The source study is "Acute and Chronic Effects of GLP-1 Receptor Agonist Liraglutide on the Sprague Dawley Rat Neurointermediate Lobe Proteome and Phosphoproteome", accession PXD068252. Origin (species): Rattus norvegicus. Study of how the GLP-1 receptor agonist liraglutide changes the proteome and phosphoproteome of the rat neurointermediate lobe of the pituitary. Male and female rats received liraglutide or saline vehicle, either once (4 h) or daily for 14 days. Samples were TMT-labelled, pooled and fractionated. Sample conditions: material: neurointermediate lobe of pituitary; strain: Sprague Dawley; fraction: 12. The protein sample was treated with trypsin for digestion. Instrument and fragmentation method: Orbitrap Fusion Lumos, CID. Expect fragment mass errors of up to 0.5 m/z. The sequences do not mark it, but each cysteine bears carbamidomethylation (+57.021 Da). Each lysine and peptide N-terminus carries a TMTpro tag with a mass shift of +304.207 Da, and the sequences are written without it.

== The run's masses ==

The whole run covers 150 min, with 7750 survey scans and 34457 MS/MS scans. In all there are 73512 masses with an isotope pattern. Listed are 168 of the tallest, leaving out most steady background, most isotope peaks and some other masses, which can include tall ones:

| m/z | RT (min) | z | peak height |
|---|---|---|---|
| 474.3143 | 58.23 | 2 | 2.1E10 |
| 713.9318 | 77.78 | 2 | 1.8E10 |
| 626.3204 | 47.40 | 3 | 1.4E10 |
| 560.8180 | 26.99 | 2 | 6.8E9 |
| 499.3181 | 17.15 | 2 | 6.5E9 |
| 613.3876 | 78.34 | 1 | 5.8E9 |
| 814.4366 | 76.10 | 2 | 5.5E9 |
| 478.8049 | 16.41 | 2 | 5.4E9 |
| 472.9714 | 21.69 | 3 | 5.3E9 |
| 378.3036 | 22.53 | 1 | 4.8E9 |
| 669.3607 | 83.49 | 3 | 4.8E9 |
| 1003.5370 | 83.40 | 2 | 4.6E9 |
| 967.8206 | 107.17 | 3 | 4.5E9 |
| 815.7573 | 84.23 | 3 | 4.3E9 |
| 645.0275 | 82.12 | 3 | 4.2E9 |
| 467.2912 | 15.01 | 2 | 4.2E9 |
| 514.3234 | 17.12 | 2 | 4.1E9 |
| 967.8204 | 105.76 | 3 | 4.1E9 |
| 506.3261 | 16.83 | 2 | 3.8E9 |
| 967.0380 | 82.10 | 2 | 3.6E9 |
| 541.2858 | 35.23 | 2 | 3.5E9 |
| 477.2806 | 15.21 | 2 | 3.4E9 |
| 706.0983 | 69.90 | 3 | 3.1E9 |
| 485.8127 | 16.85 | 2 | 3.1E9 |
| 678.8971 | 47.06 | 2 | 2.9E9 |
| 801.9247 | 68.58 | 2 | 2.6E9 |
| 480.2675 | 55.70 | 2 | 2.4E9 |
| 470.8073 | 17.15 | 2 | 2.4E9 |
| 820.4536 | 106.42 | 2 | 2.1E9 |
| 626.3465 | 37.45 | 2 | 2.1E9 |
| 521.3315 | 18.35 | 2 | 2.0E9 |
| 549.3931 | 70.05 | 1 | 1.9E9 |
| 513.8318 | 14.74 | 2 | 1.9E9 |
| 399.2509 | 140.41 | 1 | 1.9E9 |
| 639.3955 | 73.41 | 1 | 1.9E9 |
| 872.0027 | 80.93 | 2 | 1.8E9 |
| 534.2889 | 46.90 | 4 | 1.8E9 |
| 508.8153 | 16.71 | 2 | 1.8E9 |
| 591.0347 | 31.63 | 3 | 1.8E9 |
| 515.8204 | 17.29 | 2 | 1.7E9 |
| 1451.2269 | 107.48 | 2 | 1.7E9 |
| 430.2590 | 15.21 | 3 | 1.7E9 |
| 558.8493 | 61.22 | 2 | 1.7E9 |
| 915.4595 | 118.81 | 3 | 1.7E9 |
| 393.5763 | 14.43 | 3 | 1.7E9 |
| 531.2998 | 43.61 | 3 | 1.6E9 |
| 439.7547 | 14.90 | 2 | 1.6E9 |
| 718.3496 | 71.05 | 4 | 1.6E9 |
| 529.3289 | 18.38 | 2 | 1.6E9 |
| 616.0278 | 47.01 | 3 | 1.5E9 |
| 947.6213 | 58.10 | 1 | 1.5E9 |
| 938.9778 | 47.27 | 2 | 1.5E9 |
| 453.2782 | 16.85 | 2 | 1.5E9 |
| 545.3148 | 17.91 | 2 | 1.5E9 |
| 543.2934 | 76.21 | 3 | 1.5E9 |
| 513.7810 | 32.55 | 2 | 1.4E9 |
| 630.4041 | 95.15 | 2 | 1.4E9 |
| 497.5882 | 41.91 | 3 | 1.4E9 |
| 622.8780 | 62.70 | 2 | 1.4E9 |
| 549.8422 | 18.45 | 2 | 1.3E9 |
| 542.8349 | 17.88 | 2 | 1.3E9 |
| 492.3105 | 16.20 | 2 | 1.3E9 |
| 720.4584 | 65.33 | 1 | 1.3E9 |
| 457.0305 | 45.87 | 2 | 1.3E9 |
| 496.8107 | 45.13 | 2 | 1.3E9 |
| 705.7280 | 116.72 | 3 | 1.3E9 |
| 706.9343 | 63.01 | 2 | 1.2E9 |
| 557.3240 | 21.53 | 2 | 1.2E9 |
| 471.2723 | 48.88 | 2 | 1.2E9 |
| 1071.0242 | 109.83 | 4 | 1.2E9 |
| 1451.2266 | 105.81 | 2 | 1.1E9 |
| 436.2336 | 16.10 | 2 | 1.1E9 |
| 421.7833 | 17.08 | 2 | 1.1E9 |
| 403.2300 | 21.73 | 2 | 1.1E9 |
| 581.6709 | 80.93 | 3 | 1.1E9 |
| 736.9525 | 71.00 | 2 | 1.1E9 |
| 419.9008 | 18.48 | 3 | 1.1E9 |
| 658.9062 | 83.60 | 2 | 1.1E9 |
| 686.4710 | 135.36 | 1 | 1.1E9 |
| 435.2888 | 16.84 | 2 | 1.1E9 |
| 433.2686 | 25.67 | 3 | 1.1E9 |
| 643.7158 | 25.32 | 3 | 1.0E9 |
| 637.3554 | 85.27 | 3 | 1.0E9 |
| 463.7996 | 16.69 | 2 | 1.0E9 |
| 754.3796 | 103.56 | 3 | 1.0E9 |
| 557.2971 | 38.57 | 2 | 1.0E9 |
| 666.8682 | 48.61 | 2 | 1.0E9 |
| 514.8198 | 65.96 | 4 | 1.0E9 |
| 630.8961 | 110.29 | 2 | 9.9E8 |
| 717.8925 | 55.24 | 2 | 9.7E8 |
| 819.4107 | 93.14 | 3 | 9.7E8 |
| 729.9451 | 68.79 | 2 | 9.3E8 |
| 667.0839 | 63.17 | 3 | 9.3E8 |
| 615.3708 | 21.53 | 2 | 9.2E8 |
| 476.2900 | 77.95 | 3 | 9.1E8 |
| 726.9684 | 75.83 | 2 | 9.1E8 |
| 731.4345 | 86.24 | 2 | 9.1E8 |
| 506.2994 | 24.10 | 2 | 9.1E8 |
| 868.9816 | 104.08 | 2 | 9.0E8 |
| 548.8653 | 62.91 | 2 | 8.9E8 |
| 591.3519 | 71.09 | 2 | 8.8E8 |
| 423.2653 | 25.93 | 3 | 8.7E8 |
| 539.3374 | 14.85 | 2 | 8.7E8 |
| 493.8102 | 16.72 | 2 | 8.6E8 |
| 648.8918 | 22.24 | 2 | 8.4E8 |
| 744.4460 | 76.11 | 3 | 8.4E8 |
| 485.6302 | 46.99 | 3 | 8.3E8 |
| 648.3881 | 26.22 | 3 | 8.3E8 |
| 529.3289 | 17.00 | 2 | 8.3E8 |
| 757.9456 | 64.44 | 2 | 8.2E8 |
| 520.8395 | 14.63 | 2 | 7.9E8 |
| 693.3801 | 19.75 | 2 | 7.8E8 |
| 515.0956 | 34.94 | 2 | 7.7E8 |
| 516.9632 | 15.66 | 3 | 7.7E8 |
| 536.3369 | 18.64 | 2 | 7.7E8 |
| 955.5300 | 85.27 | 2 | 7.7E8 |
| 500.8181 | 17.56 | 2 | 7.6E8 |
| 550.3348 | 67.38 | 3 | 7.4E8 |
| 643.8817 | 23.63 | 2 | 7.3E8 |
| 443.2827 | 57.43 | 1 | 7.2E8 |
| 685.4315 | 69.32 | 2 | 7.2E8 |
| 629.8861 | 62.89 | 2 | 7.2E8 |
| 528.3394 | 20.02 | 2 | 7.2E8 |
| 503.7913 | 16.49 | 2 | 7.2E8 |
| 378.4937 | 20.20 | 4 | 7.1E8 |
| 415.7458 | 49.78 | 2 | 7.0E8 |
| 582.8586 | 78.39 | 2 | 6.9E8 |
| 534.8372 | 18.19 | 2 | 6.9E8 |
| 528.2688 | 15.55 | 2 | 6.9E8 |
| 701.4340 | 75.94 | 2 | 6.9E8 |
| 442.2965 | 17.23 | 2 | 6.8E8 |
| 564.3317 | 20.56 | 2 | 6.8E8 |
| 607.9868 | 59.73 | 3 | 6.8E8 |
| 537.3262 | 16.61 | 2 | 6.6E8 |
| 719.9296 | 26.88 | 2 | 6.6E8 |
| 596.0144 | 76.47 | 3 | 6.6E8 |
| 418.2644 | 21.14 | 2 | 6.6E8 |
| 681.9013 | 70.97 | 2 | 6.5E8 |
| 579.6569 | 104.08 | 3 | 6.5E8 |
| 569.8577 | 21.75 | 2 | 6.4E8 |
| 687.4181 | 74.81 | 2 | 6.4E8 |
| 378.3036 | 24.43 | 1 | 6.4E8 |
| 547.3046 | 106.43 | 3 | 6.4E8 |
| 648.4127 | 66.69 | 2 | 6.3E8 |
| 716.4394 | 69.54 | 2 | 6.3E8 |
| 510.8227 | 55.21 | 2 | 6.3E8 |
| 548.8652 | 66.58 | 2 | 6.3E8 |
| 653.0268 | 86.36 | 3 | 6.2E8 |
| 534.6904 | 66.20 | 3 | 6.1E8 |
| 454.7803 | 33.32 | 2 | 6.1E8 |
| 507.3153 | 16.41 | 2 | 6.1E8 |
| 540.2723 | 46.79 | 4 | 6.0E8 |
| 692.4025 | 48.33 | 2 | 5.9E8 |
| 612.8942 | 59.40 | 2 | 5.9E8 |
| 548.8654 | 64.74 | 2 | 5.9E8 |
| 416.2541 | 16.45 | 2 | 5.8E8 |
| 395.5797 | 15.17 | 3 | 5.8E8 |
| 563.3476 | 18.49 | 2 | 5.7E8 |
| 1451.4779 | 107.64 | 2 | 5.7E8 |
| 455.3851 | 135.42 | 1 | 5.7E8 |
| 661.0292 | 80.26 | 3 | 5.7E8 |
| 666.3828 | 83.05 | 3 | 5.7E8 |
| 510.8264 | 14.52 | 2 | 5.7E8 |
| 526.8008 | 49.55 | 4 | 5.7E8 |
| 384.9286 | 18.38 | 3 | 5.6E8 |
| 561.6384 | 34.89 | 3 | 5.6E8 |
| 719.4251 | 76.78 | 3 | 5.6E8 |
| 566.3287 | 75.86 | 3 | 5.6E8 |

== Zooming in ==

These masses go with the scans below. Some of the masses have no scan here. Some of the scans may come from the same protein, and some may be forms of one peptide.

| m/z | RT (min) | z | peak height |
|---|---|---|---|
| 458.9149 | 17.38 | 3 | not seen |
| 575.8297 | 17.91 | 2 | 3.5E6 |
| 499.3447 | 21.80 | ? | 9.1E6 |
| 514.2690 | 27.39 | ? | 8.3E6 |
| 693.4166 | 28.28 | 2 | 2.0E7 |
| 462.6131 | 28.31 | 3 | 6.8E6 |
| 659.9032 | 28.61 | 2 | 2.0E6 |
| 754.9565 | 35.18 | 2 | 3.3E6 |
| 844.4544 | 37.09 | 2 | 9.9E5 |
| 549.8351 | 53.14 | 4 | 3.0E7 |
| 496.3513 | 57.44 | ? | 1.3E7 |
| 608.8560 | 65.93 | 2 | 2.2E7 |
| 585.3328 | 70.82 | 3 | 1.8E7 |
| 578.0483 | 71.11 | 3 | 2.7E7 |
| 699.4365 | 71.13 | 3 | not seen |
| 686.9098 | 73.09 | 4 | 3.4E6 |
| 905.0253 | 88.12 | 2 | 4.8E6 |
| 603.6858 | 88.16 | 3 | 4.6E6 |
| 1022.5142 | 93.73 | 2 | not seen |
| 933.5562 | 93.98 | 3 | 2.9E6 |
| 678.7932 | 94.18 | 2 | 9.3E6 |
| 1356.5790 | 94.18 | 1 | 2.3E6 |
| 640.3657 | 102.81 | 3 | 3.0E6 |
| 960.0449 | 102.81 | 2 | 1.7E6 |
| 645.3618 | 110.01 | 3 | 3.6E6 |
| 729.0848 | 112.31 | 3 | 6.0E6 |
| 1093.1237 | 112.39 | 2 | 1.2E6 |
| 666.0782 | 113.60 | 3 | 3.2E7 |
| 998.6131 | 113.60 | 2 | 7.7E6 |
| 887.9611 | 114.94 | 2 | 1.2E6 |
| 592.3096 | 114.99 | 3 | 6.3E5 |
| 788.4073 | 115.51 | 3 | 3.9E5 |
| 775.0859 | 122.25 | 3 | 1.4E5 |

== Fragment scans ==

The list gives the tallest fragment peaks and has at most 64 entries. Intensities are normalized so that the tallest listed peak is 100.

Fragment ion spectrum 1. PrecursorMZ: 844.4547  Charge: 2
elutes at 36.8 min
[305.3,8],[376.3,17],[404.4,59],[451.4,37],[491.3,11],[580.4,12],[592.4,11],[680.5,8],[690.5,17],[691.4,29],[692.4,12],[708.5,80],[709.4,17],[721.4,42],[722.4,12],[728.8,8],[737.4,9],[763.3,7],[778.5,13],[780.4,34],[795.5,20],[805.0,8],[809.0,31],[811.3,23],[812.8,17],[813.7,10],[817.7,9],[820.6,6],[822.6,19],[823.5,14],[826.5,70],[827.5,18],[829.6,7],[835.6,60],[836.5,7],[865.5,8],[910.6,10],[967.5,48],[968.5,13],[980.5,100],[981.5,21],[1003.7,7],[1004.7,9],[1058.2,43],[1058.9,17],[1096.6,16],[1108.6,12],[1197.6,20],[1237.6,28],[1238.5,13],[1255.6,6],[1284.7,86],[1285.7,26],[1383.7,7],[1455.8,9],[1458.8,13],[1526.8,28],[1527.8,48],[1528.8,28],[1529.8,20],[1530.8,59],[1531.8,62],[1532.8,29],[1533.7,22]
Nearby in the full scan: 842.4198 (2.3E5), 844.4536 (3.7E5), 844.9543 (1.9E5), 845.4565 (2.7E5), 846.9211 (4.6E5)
Interpretation: VSTEGSDQEK (high, 99%)
Peak assignments: 451.4 is y1; 580.4 is y2; 708.5 is y3; 823.5 is y4; 910.6 is y5; 967.5 is y6; 1096.6 is y7; 1197.6 is y8; 1284.7 is y9; 404.4 is b1; 491.3 is b2; 592.4 is b3; 721.4 is b4; 778.5 is b5; 865.5 is b6; 980.5 is b7; 1108.6 is b8; 1237.6 is b9; 690.5 is y3-H2O; 691.4 is y3-NH3; 376.3 is a1; 835.6 is prec-H2O++; 692.4 is y3-NH3 M+1; 709.4 is y3 M+1; 722.4 is b4 M+1; 968.5 is y6 M+1; 981.5 is b7 M+1; 1238.5 is b9 M+1; 1285.7 is y9 M+1

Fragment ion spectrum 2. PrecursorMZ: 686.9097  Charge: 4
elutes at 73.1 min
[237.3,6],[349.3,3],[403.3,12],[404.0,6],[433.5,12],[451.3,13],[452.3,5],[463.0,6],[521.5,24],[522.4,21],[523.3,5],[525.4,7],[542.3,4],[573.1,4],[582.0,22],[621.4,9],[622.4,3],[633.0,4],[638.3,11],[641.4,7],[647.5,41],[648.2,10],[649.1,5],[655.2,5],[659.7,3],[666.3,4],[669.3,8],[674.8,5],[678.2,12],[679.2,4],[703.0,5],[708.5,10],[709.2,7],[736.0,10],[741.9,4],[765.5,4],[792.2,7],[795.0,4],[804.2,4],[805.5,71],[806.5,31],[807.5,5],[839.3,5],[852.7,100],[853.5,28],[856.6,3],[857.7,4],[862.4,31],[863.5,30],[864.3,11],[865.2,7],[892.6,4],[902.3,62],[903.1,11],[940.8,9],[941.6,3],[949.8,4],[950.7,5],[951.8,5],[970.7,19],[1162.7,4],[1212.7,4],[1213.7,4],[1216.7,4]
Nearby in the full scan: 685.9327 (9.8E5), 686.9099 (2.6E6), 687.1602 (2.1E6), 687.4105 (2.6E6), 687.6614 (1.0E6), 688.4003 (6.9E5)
Interpretation: KQPSLPLSEDVHPSVAK (high, 99%)
Peak assignments: 451.3 is y1; 522.4 is y2; 621.4 is y3; 708.5 is y4; 805.5 is y5; 403.3 is y5++; 521.5 is y7++; 940.8 is y15++; 433.5 is b2++; 525.4 is b4++; 1162.7 is b5; 582.0 is b5++; 795.0 is b9++; 852.7 is b10++; 902.3 is b11++; 970.7 is b12++; 647.5 is b12+++; 678.2 is y10-H2O++ or b7-H2O++; 452.3 is y1 M+1; 523.3 is y2 M+1; 622.4 is y3 M+1; 806.5 is y5 M+1

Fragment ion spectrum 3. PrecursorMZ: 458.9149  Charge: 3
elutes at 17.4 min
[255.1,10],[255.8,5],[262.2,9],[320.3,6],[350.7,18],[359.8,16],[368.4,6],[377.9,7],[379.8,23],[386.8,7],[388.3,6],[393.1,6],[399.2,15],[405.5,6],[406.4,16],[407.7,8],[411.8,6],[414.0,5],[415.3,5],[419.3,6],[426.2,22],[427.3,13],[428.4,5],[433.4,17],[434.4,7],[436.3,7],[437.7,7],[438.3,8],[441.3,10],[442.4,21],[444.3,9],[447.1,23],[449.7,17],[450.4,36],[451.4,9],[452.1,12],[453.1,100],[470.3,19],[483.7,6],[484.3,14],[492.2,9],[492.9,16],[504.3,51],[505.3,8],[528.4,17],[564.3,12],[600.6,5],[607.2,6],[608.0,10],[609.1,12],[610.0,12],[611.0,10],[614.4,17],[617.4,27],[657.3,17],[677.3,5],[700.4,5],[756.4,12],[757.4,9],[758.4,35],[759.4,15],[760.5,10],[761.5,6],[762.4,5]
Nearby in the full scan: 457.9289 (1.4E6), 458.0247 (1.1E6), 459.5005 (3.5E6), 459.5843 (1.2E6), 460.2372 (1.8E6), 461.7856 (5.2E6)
Interpretation: QALTEEHSR (high, 99%)
Peak assignments: 262.2 is y2; 399.2 is y3; 528.4 is y4; 657.3 is y5; 758.4 is y6; 379.8 is y6++; 436.3 is y7++; 433.4 is b1; 504.3 is b2; 617.4 is b3; 359.8 is b4++; 453.1 is prec-H2O+++; 434.4 is b1 M+1; 505.3 is b2 M+1; 759.4 is y6 M+1

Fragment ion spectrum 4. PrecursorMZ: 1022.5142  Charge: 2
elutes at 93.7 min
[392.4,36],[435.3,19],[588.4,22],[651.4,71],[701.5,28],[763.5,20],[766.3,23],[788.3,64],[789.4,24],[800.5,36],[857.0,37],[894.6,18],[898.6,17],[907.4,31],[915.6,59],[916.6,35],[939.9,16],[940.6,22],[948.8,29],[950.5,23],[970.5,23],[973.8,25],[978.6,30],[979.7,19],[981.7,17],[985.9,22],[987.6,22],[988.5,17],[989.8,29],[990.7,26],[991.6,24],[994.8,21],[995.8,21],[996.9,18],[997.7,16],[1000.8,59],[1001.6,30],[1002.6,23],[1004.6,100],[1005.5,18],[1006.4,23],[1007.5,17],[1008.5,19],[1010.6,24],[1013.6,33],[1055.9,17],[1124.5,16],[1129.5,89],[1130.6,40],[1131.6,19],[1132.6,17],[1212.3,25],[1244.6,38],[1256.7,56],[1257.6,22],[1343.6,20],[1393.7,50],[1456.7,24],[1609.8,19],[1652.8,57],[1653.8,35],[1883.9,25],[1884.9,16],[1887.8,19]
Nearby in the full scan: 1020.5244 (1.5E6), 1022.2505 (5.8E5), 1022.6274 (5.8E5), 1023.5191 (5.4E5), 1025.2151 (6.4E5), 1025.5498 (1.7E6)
Interpretation: SPVLVDSFEDSEPYR (high, 99%)
Peak assignments: 435.3 is y3; 651.4 is y5; 766.3 is y6; 1129.5 is y9; 1244.6 is y10; 1343.6 is y11; 1456.7 is y12; 1652.8 is y14; 392.4 is b1; 588.4 is b3; 701.5 is b4; 800.5 is b5; 915.6 is b6; 1393.7 is b10; 1609.8 is b12; 1013.6 is prec-H2O++; 916.6 is b6 M+1; 1130.6 is y9 M+1; 1653.8 is y14 M+1

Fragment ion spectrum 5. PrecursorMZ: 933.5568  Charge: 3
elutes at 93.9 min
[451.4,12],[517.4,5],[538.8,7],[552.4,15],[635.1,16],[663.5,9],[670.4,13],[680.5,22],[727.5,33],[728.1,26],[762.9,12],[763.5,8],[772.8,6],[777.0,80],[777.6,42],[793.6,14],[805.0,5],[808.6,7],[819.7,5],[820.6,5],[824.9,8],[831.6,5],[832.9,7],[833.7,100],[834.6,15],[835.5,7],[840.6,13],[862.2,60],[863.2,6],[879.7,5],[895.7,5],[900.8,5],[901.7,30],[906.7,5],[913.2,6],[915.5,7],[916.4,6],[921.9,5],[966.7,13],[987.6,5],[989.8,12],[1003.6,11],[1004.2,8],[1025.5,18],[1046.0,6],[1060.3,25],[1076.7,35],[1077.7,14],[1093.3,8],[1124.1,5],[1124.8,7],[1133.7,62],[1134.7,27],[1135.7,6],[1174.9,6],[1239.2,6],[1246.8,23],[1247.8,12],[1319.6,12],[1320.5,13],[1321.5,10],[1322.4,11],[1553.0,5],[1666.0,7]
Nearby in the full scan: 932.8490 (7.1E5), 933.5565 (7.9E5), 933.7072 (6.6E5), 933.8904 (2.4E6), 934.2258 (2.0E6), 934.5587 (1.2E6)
Interpretation: KQFGAQANVIGPWIQTK (high, 99%)
Peak assignments: 451.4 is y1; 552.4 is y2; 680.5 is y3; 793.6 is y4; 1076.7 is y6; 538.8 is y6++; 1133.7 is y7; 1246.8 is y8; 635.1 is b6++; 670.4 is b7++; 727.5 is b8++; 1553.0 is b9; 777.0 is b9++; 1666.0 is b10; 833.7 is b10++; 862.2 is b11++; 1003.6 is b13++; 1060.3 is b14++; 1124.1 is b15++; 1174.9 is b16++; 663.5 is y3-NH3; 901.7 is b12-H2O++; 1077.7 is y6 M+1; 1134.7 is y7 M+1; 1247.8 is y8 M+1

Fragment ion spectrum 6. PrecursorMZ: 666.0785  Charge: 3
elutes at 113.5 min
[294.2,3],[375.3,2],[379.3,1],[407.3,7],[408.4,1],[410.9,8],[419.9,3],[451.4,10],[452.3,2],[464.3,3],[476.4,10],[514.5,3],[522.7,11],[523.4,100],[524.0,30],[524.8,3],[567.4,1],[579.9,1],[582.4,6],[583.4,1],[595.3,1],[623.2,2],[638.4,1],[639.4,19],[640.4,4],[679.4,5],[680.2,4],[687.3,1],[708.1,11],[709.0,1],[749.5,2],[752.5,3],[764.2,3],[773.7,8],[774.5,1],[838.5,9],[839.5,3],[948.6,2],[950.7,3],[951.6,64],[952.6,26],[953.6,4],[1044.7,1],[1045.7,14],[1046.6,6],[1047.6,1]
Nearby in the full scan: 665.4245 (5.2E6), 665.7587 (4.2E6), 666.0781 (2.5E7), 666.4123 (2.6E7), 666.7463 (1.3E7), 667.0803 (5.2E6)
Interpretation: YVISAIPPVLGMK (high, 99%)
Peak assignments: 451.4 is y1; 582.4 is y2; 639.4 is y3; 752.5 is y4; 948.6 is y6; 1045.7 is y7; 523.4 is y7++; 567.4 is b2; 838.5 is b5; 951.6 is b6; 476.4 is b6++; 679.4 is b10++; 708.1 is b11++; 773.7 is b12++; 452.3 is y1 M+1; 583.4 is y2 M+1; 640.4 is y3 M+1; 839.5 is b5 M+1; 952.6 is b6 M+1; 1046.6 is y7 M+1

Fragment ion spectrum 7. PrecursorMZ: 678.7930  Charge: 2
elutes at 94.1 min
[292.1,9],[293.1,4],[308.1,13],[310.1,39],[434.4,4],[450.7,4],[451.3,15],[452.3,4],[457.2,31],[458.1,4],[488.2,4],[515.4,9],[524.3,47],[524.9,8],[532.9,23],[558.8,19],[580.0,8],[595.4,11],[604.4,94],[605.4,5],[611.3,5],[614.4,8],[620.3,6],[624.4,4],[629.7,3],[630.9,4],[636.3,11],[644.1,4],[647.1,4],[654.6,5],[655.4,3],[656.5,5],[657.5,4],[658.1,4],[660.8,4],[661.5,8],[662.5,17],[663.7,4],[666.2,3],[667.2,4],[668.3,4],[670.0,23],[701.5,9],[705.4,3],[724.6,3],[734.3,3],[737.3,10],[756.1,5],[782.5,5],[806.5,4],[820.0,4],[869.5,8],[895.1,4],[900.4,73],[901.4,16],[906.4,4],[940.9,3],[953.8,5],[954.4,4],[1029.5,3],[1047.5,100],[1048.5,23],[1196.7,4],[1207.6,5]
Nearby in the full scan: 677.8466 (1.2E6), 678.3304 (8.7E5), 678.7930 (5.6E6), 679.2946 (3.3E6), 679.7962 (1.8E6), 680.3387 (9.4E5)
Interpretation: ESDTYFCM (high, 99%)
Peak assignments: 310.1 is y2; 457.2 is y3; 620.3 is y4; 434.4 is b1; 636.3 is b3; 737.3 is b4; 900.4 is b5; 1047.5 is b6; 1207.6 is b7; 292.1 is y2-H2O; 1029.5 is b6-H2O; 670.0 is prec-H2O++; 458.1 is y3 M+1; 901.4 is b5 M+1; 1048.5 is b6 M+1

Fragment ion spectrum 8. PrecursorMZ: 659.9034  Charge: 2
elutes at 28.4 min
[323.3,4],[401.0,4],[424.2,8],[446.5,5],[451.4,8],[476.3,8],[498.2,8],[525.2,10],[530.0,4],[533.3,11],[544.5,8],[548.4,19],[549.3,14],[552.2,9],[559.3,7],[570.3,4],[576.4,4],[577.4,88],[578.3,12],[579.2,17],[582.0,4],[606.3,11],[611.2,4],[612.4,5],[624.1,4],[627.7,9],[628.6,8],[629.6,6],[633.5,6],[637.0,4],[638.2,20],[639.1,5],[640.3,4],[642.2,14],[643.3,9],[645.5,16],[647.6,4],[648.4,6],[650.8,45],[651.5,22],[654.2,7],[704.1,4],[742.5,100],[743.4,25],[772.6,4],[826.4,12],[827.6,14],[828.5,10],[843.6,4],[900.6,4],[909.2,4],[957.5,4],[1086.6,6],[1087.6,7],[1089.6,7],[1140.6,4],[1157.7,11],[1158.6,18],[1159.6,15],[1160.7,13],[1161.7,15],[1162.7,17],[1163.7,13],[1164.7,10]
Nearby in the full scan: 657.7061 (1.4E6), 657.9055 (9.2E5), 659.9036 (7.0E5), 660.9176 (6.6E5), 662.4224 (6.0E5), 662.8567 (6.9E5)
Interpretation: GGGTPPPK (high, 99%)
Peak assignments: 451.4 is y1; 548.4 is y2; 645.5 is y3; 742.5 is y4; 843.6 is y5; 900.6 is y6; 957.5 is y7; 476.3 is b3; 577.4 is b4; 559.3 is b4-H2O; 650.8 is prec-H2O++; 578.3 is b4 M+1; 743.4 is y4 M+1

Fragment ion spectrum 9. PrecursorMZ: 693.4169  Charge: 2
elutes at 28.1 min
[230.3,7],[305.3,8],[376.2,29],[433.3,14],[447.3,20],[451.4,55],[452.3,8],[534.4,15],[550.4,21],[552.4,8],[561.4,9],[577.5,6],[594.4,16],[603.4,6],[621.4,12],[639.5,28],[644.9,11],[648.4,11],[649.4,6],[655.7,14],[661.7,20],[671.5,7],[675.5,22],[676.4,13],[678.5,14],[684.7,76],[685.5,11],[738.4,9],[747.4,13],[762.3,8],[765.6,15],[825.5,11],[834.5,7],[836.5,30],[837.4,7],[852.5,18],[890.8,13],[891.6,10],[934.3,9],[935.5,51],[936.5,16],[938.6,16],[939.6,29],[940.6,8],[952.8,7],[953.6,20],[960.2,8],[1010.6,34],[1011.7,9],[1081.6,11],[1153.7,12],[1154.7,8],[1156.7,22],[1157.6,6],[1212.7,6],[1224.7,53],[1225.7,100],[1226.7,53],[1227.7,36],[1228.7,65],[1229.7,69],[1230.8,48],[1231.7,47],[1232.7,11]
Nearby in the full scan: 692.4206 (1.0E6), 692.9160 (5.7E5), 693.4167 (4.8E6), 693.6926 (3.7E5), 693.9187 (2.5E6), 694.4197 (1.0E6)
Interpretation: AASSSQVK (high, 99%)
Peak assignments: 451.4 is y1; 550.4 is y2; 678.5 is y3; 765.6 is y4; 852.5 is y5; 939.6 is y6; 1010.6 is y7; 376.2 is b1; 447.3 is b2; 534.4 is b3; 621.4 is b4; 836.5 is b6; 935.5 is b7; 433.3 is y1-H2O; 834.5 is y5-H2O; 603.4 is b4-H2O; 684.7 is prec-H2O++; 452.3 is y1 M+1; 837.4 is b6 M+1; 936.5 is b7 M+1; 940.6 is y6 M+1; 1011.7 is y7 M+1

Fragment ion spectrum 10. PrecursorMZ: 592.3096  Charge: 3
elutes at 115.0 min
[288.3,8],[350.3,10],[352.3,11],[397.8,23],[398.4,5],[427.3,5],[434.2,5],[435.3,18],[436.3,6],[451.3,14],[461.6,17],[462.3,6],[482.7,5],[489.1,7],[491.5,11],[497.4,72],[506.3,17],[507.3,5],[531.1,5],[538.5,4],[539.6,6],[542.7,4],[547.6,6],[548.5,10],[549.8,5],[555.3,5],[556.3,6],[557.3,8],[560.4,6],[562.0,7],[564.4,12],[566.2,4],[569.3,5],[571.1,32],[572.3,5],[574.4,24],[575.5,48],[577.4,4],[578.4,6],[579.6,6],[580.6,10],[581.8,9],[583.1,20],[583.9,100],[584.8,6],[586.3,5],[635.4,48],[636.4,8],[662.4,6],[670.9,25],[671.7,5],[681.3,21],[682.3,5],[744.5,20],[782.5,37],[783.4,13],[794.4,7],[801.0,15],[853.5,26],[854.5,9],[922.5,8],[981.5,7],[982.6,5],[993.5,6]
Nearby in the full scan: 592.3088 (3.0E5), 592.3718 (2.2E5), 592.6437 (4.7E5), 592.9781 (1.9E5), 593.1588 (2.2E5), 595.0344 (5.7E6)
Interpretation: ESCLQAFEAFLR (high, 99%)
Peak assignments: 288.3 is y2; 435.3 is y3; 506.3 is y4; 635.4 is y5; 782.5 is y6; 853.5 is y7; 427.3 is y7++; 981.5 is y8; 491.5 is y8++; 434.2 is b1; 681.3 is b3; 794.4 is b4; 397.8 is b4++; 922.5 is b5; 993.5 is b6; 497.4 is b6++; 571.1 is b7++; 670.9 is b9++; 744.5 is b10++; 801.0 is b11++; 436.3 is y3 M+1; 507.3 is y4 M+1; 636.4 is y5 M+1; 682.3 is b3 M+1; 783.4 is y6 M+1; 854.5 is y7 M+1; 982.6 is y8 M+1

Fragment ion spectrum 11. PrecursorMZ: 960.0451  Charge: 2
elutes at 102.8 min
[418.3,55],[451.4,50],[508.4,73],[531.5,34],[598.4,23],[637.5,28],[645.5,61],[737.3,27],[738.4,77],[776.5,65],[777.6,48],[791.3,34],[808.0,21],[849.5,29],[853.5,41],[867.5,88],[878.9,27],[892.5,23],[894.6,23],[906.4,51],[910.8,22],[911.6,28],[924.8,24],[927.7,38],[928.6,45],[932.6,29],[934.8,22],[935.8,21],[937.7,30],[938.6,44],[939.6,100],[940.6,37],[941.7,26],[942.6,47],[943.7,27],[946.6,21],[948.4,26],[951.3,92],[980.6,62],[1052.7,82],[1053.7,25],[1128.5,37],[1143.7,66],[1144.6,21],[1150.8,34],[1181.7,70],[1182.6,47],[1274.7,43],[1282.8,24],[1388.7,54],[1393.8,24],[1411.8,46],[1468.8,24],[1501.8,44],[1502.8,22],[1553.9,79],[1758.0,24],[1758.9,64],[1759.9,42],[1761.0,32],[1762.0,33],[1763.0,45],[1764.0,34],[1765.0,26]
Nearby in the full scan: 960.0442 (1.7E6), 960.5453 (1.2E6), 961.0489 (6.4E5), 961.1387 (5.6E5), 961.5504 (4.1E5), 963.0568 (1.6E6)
Interpretation: LLNMYIETEGK (high, 99%)
Peak assignments: 451.4 is y1; 508.4 is y2; 637.5 is y3; 738.4 is y4; 867.5 is y5; 980.6 is y6; 1143.7 is y7; 1274.7 is y8; 1388.7 is y9; 1501.8 is y10; 418.3 is b1; 531.5 is b2; 645.5 is b3; 776.5 is b4; 939.6 is b5; 1052.7 is b6; 1181.7 is b7; 1282.8 is b8; 1411.8 is b9; 1468.8 is b10; 849.5 is y5-H2O; 1393.8 is b9-H2O; 911.6 is a5; 951.3 is prec-H2O++; 940.6 is b5 M+1; 1053.7 is b6 M+1; 1144.6 is y7 M+1; 1182.6 is b7 M+1; 1502.8 is y10 M+1

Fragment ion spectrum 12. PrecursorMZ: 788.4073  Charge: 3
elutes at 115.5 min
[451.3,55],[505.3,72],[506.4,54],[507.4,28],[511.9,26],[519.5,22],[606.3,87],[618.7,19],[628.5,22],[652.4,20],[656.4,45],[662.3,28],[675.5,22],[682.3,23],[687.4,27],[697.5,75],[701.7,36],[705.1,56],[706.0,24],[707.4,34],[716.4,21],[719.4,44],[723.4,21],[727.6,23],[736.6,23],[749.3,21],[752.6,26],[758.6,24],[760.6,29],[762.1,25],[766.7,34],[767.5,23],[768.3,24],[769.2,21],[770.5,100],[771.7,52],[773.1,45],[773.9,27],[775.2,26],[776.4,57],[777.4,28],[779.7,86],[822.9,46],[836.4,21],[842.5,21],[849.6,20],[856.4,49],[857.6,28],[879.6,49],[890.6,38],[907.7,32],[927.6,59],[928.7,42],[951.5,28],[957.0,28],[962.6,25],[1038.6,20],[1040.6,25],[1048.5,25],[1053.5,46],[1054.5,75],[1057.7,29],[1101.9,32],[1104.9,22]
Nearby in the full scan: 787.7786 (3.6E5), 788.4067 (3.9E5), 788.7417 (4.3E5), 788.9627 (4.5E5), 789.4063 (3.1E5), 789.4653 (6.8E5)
Interpretation: MASLEDASDVLAHIGTCLR (high, 99%)
Peak assignments: 606.3 is y5; 719.4 is y6; 856.4 is y7; 927.6 is y8; 1040.6 is y9; 836.4 is b5; 951.5 is b6; 822.9 is b13++; 879.6 is b14++; 1038.6 is b17++; 511.9 is y9-H2O++ or b7++; 662.3 is b10++ or y12-H2O++; 707.4 is b4 or y13++; 857.6 is y7 M+1; 928.7 is y8 M+1

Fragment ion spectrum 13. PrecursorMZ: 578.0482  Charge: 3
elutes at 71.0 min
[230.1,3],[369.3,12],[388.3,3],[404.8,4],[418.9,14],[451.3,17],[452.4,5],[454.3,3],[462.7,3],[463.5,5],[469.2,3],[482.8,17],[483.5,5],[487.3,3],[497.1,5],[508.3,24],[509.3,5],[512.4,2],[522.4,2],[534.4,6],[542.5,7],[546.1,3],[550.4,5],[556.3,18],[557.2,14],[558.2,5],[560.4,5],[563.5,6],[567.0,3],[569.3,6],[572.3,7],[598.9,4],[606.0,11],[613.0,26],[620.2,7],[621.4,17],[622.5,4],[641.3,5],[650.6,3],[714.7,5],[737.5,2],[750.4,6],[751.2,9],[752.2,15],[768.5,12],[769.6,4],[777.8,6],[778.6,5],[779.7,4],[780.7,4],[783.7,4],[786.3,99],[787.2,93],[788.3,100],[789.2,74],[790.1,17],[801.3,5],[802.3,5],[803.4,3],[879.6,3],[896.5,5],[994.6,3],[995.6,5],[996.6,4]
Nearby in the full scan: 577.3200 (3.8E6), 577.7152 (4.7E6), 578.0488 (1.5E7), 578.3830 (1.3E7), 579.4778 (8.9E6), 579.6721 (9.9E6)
Interpretation: KVQFLGK (high, 99%)
Peak assignments: 451.3 is y1; 508.3 is y2; 621.4 is y3; 768.5 is y4; 896.5 is y5; 995.6 is y6; 737.5 is b1; 369.3 is b1++; 418.9 is b2++; 482.8 is b3++; 556.3 is b4++; 613.0 is b5++; 452.4 is y1 M+1; 509.3 is y2 M+1; 622.5 is y3 M+1; 769.6 is y4 M+1; 996.6 is y6 M+1

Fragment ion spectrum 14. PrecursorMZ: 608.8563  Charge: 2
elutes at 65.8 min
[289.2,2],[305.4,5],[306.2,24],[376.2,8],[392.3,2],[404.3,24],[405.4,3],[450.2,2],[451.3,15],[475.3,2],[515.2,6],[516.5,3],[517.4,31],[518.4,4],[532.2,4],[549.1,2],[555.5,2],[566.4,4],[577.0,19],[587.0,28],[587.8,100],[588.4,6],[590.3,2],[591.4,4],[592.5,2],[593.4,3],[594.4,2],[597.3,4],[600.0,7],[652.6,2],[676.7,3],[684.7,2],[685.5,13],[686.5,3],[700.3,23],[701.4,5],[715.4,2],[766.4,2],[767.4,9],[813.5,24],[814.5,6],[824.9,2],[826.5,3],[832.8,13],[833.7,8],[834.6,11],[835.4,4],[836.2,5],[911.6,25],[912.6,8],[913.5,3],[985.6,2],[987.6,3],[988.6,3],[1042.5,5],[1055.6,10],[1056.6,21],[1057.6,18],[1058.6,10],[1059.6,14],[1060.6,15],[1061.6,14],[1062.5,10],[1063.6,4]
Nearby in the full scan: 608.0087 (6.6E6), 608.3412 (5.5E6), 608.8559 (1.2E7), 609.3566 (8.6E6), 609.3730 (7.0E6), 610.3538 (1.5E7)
Interpretation: VIPAPEMR (fairly high, 95%)
Peak assignments: 306.2 is y2; 700.3 is y6; 813.5 is y7; 404.3 is b1; 517.4 is b2; 685.5 is b4; 911.6 is b6; 1042.5 is b7; 289.2 is y2-NH3; 515.2 is y4-NH3; 376.2 is a1; 600.0 is prec-H2O++; 405.4 is b1 M+1; 518.4 is b2 M+1; 686.5 is b4 M+1; 701.4 is y6 M+1; 814.5 is y7 M+1; 912.6 is b6 M+1

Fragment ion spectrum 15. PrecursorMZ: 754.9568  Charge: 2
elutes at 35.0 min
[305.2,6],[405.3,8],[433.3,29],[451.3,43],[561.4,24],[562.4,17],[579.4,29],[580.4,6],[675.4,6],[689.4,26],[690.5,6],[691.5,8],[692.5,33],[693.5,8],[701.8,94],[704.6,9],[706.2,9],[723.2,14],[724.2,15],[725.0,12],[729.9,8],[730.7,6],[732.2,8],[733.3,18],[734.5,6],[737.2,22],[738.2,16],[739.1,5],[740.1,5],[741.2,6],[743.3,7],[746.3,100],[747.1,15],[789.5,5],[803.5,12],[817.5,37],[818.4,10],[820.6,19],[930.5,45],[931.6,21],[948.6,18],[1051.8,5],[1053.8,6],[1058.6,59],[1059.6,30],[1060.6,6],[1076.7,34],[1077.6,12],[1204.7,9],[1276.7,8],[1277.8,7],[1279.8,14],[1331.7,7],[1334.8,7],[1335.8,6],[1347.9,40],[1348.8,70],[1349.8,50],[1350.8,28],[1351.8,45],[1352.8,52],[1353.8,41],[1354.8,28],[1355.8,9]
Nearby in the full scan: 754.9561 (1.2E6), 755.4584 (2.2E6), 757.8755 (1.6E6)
Interpretation: QQQQLQK (fairly high, 90%); alternatively QQQQIQK (very low, 10%)
Mass alone cannot separate the I and L versions.
Peak assignments under the best match: 451.3 is y1; 579.4 is y2; 692.5 is y3; 820.6 is y4; 948.6 is y5; 1076.7 is y6; 433.3 is b1; 561.4 is b2; 689.4 is b3; 817.5 is b4; 930.5 is b5; 1058.6 is b6; 675.4 is y3-NH3; 803.5 is y4-NH3; 405.3 is a1; 789.5 is a4; 746.3 is prec-H2O++; 580.4 is y2 M+1; 690.5 is b3 M+1; 693.5 is y3 M+1; 818.4 is b4 M+1; 1077.6 is y6 M+1

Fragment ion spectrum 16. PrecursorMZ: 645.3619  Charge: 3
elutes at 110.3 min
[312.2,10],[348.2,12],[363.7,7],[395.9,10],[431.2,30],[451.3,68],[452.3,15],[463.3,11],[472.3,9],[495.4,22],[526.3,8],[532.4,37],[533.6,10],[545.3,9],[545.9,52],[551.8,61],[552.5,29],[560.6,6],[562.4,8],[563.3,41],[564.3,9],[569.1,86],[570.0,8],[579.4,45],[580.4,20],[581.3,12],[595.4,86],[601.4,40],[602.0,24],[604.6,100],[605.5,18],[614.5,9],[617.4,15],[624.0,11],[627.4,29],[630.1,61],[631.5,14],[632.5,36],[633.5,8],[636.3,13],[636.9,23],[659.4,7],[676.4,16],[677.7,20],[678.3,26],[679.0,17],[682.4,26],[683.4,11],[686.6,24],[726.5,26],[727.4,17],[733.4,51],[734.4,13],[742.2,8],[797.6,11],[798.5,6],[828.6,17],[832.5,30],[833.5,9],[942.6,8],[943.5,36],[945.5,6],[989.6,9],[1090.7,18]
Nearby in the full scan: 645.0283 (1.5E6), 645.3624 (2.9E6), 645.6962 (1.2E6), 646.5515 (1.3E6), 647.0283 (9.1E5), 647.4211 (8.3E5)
Interpretation: SVLDAAQIVGLN[+0.9840]CLR (fairly high, 85%)
Peak assignments: 563.3 is y4; 676.4 is y5; 733.4 is y6; 832.5 is y7; 945.5 is y8; 604.6 is b3; 989.6 is b7; 495.4 is b7++; 551.8 is b8++; 601.4 is b9++; 630.1 is b10++; 686.6 is b11++; 545.3 is y4-H2O; 659.4 is y5-NH3; 463.3 is a2; 564.3 is y4 M+1; 605.5 is b3 M+1; 734.4 is y6 M+1; 833.5 is y7 M+1

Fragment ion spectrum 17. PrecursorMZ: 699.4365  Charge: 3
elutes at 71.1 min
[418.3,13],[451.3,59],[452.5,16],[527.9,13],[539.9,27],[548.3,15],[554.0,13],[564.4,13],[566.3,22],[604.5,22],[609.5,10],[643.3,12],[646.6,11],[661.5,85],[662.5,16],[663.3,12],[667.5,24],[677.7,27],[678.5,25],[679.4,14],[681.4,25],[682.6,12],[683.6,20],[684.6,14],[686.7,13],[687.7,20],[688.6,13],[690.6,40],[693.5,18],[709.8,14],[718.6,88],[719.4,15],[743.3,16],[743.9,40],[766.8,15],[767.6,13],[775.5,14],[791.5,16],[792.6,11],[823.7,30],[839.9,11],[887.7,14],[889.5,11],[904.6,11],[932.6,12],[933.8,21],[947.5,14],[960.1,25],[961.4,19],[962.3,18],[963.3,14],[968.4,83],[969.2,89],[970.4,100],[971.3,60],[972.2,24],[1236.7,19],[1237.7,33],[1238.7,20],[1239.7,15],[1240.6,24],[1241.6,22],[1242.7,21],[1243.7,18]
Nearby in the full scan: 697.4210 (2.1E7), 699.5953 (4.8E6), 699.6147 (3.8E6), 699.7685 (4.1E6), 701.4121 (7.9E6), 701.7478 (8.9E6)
Interpretation: IKVEENNPLK (high, 99%)
Peak assignments: 451.3 is y1; 564.4 is y2; 661.5 is y3; 775.5 is y4; 889.5 is y5; 418.3 is b1; 539.9 is b4++; 604.5 is b5++; 718.6 is b7++; 823.7 is b9++; 932.6 is b3-NH3; 693.5 is prec-H2O+++; 452.5 is y1 M+1; 662.5 is y3 M+1

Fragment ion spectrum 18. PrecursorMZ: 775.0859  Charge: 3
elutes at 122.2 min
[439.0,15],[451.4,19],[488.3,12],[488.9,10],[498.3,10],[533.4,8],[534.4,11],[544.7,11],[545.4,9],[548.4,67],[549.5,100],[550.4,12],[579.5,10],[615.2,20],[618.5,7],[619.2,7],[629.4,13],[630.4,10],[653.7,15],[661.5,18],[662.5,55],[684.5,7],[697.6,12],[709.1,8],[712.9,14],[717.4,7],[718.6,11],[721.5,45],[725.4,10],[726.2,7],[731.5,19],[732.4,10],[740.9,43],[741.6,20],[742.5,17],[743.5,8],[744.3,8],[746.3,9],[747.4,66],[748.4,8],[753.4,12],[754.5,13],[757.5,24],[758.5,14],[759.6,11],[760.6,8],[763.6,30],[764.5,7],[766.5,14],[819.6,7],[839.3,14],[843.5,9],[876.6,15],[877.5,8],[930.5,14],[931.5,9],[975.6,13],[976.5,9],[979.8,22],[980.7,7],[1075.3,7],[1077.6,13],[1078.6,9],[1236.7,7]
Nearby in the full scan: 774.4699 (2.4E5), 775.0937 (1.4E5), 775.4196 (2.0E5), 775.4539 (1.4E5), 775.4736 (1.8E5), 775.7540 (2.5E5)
Interpretation: LGN[+0.9840]TQGVISAFSTIMSVHR (medium, 80%); alternatively LGNTQ[+0.9840]GVISAFSTIMSVHR (very low, 10%)
Same sequence; the site is what is uncertain.
Peak assignments under the best match: 498.3 is y4; 629.4 is y5; 843.5 is y7; 930.5 is y8; 1077.6 is y9; 618.5 is y11++; 819.6 is b5; 876.6 is b6; 975.6 is b7; 697.6 is b11++; 740.9 is b12++; 1075.3 is b18++; 725.4 is y6-NH3; 877.5 is b6 M+1; 931.5 is y8 M+1; 976.5 is b7 M+1; 1078.6 is y9 M+1

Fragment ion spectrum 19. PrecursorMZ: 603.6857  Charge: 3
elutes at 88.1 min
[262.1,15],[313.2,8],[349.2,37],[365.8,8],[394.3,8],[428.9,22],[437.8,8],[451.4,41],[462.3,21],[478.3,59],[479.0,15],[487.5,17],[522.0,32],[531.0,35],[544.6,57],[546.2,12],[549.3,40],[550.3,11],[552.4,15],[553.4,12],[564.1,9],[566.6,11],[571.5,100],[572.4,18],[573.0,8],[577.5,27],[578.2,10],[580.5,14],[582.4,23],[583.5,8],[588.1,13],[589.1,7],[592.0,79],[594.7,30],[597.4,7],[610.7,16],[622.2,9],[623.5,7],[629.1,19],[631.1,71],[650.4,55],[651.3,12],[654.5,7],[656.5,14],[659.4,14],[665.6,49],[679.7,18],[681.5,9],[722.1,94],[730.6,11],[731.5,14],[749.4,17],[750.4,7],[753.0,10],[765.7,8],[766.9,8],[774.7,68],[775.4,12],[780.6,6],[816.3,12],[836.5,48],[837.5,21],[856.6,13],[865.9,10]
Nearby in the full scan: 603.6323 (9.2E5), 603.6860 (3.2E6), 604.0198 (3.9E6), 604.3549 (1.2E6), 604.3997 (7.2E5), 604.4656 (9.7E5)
Interpretation: QLLAGSVSVTSLSSR (high, 99%)
Peak assignments: 262.1 is y2; 349.2 is y3; 462.3 is y4; 549.3 is y5; 650.4 is y6; 749.4 is y7; 836.5 is y8; 659.4 is b3; 730.6 is b4; 365.8 is b4++; 487.5 is b7++; 531.0 is b8++; 580.5 is b9++; 631.1 is b10++; 774.7 is b13++; 623.5 is y13-H2O++; 856.6 is b6-H2O; 478.3 is b7-H2O++; 522.0 is b8-H2O++; 571.5 is b9-H2O++; 665.6 is b11-H2O++; 722.1 is b12-H2O++; 550.3 is y5 M+1; 651.3 is y6 M+1; 750.4 is y7 M+1; 837.5 is y8 M+1

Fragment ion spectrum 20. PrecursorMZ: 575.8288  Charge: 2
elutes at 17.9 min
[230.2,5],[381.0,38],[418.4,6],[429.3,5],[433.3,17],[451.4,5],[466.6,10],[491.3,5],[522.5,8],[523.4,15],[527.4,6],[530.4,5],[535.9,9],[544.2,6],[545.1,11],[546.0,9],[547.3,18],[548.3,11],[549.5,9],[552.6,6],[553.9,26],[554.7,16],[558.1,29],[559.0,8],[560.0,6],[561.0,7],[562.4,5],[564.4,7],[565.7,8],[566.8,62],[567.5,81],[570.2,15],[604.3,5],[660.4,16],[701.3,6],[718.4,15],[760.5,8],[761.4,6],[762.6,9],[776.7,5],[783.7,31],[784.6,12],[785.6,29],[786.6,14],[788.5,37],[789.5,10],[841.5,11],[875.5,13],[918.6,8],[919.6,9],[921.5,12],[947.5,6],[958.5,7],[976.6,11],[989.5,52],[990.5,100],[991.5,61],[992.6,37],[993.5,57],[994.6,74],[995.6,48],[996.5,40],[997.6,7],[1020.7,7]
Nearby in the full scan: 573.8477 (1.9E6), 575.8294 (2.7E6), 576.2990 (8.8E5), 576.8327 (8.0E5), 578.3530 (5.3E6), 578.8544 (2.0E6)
Interpretation: QNLQSTR (high, 99%)
Peak assignments: 491.3 is y4; 604.3 is y5; 718.4 is y6; 433.3 is b1; 547.3 is b2; 660.4 is b3; 788.5 is b4; 875.5 is b5; 976.6 is b6; 701.3 is y6-NH3; 530.4 is b2-NH3; 958.5 is b6-H2O; 760.5 is a4; 566.8 is prec-H2O++; 789.5 is b4 M+1

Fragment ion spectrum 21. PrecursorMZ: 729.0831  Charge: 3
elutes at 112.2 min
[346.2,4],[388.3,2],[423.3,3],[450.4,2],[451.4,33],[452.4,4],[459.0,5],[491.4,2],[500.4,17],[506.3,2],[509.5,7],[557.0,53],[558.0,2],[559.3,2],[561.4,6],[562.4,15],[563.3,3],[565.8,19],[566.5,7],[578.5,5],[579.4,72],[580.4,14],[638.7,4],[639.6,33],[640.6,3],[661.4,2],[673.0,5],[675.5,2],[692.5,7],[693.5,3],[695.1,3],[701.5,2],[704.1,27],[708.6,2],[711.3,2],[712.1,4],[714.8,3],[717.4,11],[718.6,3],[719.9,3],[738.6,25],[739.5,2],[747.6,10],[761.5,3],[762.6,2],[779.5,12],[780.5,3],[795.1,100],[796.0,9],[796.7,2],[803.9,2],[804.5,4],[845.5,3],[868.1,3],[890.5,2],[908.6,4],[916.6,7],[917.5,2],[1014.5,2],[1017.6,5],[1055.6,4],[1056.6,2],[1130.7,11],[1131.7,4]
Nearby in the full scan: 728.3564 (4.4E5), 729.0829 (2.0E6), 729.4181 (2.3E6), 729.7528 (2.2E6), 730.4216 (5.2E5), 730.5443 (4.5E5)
Interpretation: SNPELATLFESIQK (high, 99%)
Peak assignments: 451.4 is y1; 579.4 is y2; 692.5 is y3; 779.5 is y4; 908.6 is y5; 1055.6 is y6; 506.3 is b2; 845.5 is b5; 916.6 is b6; 1017.6 is b7; 509.5 is b7++; 1130.7 is b8; 565.8 is b8++; 639.6 is b9++; 704.1 is b10++; 747.6 is b11++; 868.1 is b13++; 561.4 is y2-H2O; 562.4 is y2-NH3; 761.5 is y4-H2O; 500.4 is b7-H2O++; 557.0 is b8-H2O++; 738.6 is b11-H2O++; 795.1 is b12-H2O++; 452.4 is y1 M+1; 563.3 is y2-NH3 M+1; 580.4 is y2 M+1; 693.5 is y3 M+1; 780.5 is y4 M+1; 917.5 is b6 M+1; 1056.6 is y6 M+1; 1131.7 is b8 M+1

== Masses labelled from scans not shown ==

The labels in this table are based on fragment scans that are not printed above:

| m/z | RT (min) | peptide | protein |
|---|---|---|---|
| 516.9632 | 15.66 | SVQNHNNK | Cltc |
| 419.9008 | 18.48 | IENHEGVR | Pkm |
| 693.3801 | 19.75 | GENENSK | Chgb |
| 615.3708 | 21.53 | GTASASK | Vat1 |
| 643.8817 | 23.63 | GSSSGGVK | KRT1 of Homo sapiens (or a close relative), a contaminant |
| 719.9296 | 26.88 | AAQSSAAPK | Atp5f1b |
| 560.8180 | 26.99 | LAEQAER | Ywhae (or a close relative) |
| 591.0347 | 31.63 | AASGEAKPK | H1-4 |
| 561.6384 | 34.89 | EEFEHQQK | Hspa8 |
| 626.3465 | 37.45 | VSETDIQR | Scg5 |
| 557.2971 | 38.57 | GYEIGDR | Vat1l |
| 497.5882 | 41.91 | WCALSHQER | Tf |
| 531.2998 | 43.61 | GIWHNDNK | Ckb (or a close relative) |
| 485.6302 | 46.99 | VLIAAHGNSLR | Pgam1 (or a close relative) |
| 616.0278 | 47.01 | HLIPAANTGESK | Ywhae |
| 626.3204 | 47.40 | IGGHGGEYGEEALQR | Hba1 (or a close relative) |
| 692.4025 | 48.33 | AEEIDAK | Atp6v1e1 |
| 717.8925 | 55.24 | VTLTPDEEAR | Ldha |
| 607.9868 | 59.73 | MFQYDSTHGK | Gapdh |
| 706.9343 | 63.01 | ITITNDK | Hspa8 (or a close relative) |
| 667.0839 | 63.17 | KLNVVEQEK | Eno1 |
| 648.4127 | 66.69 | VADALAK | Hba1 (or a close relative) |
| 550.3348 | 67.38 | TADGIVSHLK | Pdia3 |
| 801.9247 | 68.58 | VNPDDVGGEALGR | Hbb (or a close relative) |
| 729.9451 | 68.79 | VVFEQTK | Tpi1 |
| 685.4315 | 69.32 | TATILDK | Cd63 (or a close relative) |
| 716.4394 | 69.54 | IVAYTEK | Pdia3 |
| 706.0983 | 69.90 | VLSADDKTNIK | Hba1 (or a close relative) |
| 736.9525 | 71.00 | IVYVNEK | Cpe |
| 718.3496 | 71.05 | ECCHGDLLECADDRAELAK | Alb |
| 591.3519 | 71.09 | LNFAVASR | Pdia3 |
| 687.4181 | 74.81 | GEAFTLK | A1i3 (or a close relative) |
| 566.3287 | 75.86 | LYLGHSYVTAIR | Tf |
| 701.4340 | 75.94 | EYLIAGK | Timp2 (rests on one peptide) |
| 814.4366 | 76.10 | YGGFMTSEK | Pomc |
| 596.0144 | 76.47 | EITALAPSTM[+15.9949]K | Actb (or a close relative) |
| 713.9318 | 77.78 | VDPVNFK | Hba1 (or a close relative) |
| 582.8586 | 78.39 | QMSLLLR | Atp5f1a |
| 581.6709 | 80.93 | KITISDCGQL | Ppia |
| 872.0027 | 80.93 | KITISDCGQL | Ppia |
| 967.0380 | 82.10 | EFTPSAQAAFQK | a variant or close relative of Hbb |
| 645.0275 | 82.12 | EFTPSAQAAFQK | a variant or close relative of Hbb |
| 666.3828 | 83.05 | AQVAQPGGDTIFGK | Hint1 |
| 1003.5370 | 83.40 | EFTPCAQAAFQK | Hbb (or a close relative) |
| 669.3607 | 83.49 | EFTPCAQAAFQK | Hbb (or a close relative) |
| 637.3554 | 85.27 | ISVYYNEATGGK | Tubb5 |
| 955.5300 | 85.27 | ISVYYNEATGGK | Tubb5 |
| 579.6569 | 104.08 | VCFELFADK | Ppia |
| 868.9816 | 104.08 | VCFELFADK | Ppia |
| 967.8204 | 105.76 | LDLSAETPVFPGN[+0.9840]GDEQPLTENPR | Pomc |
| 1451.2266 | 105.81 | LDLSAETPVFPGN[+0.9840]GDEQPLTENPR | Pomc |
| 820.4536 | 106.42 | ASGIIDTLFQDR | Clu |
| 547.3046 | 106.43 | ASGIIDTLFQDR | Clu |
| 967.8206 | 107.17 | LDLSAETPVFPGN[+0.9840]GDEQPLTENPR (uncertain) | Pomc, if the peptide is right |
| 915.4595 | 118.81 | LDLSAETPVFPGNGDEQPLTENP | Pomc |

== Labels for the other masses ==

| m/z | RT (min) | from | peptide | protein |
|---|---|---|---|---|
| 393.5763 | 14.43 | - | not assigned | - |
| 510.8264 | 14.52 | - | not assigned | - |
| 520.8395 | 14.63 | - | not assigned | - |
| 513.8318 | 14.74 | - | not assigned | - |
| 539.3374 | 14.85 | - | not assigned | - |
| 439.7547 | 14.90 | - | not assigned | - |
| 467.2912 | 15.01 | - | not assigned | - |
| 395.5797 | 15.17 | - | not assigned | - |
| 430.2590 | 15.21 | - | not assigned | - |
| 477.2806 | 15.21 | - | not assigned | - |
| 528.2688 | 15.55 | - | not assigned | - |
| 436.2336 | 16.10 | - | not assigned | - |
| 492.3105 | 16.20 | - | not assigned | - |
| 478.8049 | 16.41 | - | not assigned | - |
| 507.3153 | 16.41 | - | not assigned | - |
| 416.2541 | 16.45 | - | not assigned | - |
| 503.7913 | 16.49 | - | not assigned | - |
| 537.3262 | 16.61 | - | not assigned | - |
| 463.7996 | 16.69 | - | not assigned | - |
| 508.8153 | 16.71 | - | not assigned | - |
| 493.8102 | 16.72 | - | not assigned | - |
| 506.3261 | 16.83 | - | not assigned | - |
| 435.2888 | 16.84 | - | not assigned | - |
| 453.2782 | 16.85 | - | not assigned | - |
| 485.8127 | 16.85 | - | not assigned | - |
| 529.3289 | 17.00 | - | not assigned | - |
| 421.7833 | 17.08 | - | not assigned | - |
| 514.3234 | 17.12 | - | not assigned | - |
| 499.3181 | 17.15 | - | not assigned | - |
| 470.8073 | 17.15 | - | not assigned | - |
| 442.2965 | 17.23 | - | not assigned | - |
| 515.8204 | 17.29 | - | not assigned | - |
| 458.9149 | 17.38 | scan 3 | QALTEEHSR | Actn1 |
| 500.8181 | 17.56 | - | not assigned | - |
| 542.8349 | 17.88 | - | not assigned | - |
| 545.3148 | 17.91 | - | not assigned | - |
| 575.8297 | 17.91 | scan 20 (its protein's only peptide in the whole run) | QNLQSTR | Hlcs (rests on one peptide) |
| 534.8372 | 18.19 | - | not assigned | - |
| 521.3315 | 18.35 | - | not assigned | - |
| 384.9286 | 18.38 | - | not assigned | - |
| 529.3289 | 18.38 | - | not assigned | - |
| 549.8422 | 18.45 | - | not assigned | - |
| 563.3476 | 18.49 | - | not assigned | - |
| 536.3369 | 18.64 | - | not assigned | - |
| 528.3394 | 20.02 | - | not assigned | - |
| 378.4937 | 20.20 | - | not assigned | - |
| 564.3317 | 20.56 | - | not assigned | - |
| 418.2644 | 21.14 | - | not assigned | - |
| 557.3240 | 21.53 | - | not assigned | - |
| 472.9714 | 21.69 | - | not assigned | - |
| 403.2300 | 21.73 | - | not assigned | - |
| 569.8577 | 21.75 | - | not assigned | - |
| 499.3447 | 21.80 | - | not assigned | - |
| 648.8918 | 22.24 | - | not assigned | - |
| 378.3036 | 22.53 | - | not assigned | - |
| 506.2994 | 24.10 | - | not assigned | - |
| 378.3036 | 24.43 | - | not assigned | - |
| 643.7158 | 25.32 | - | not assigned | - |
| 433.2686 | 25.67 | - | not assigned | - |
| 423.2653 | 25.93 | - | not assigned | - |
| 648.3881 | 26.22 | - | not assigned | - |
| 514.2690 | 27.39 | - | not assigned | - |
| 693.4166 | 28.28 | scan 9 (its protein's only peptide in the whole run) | AASSSQVK | Cfdp1 (rests on one peptide) |
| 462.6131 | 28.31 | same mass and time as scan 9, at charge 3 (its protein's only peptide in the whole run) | AASSSQVK | Cfdp1 (rests on one peptide) |
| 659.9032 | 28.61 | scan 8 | GGGTPPPK | Ncoa7 |
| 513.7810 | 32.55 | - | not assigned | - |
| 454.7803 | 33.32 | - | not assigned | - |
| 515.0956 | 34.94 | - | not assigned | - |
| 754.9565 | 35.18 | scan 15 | QQQQLQK | Mink1 |
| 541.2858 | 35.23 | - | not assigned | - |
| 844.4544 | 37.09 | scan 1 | VSTEGSDQEK | Pam |
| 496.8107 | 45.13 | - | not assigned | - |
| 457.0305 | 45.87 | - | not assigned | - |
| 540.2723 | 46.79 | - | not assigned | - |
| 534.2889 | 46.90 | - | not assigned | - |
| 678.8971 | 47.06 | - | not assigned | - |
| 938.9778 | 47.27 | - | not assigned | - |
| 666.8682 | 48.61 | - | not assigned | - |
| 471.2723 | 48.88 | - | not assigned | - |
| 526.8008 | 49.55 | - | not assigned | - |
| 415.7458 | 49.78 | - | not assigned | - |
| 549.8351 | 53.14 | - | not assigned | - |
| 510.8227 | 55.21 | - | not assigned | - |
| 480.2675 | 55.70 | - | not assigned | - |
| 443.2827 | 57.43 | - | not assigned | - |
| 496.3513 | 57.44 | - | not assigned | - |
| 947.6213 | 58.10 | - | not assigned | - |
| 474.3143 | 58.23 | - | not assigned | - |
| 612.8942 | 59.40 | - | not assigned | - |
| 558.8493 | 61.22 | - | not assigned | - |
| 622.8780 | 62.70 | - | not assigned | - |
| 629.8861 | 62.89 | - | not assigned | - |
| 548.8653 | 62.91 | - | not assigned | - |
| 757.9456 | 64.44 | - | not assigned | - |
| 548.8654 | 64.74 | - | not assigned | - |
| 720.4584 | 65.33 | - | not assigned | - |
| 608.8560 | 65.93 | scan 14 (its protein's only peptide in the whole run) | VIPAPEMR | Igfbp5 (rests on one peptide) |
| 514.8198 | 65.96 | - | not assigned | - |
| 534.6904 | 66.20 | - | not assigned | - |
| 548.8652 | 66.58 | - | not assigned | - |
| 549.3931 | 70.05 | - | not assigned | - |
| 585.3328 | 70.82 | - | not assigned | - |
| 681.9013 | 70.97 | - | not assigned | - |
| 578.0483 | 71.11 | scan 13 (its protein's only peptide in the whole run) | KVQFLGK | Trappc2b (rests on one peptide) |
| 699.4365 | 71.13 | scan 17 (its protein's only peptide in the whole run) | IKVEENNPLK | Sbf2 (rests on one peptide) |
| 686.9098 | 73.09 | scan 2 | KQPSLPLSEDVHPSVAK | Bag5 |
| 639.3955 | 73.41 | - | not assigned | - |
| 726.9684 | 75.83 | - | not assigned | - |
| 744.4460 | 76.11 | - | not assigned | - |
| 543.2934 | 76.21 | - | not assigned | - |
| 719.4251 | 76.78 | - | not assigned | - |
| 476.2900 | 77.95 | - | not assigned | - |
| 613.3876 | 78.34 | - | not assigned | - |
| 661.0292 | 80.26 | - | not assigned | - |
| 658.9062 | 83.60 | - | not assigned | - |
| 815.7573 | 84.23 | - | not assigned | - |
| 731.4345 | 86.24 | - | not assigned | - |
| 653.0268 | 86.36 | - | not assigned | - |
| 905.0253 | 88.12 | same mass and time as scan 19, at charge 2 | QLLAGSVSVTSLSSR | Aak1 |
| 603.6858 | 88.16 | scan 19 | QLLAGSVSVTSLSSR | Aak1 |
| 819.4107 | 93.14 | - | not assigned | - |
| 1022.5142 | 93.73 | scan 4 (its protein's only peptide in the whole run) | SPVLVDSFEDSEPYR | Hrg (rests on one peptide) |
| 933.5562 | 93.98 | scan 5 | KQFGAQANVIGPWIQTK | Actn1 |
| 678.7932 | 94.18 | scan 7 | ESDTYFCM | Pam |
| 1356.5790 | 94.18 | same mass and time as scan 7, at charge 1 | ESDTYFCM | Pam |
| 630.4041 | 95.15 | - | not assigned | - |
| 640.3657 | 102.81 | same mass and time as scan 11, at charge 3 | LLNMYIETEGK | Hsph1 |
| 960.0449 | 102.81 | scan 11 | LLNMYIETEGK | Hsph1 |
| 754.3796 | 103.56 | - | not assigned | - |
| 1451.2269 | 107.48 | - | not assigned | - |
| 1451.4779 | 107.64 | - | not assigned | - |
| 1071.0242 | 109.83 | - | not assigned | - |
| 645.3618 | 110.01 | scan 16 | SVLDAAQIVGLN[+0.9840]CLR | Hsph1 |
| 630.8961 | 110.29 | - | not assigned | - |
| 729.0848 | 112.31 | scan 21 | SNPELATLFESIQK | Cand2 |
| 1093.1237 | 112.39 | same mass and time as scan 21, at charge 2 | SNPELATLFESIQK | Cand2 |
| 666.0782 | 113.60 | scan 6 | YVISAIPPVLGMK | Maob |
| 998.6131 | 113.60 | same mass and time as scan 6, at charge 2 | YVISAIPPVLGMK | Maob |
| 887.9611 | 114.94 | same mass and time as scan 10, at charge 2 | ESCLQAFEAFLR | Cand2 |
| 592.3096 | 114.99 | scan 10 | ESCLQAFEAFLR | Cand2 |
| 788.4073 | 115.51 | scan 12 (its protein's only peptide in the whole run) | MASLEDASDVLAHIGTCLR | Carmil1 (rests on one peptide) |
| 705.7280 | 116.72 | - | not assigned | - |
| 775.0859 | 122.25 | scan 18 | LGN[+0.9840]TQGVISAFSTIMSVHR (site uncertain) | Atp5po |
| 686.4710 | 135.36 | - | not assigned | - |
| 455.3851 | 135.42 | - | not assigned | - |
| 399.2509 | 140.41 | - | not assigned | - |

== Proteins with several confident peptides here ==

- Scans 1 and 7: 2 peptides of Peptidylglycine alpha-amidating monooxygenase (Pam, P14925). These scans cover residues 75-82 and 944-953 of its 976 residues.
- Scans 3 and 5: 2 peptides of Alpha-actinin-1 (Actn1, Q9Z1P2). These scans cover residues 616-624 and 633-649 of its 892 residues.
- Scans 10 and 21: 2 peptides of Cullin-associated NEDD8-dissociated protein 2 (Cand2, Q9R0L4). These scans cover residues 314-325 and 1246-1259 of its 1273 residues.
- Scans 11 and 16: 2 peptides of Heat shock protein 105 kDa (Hsph1, Q66HA8). These scans cover residues 155-169 and 611-621 of its 858 residues.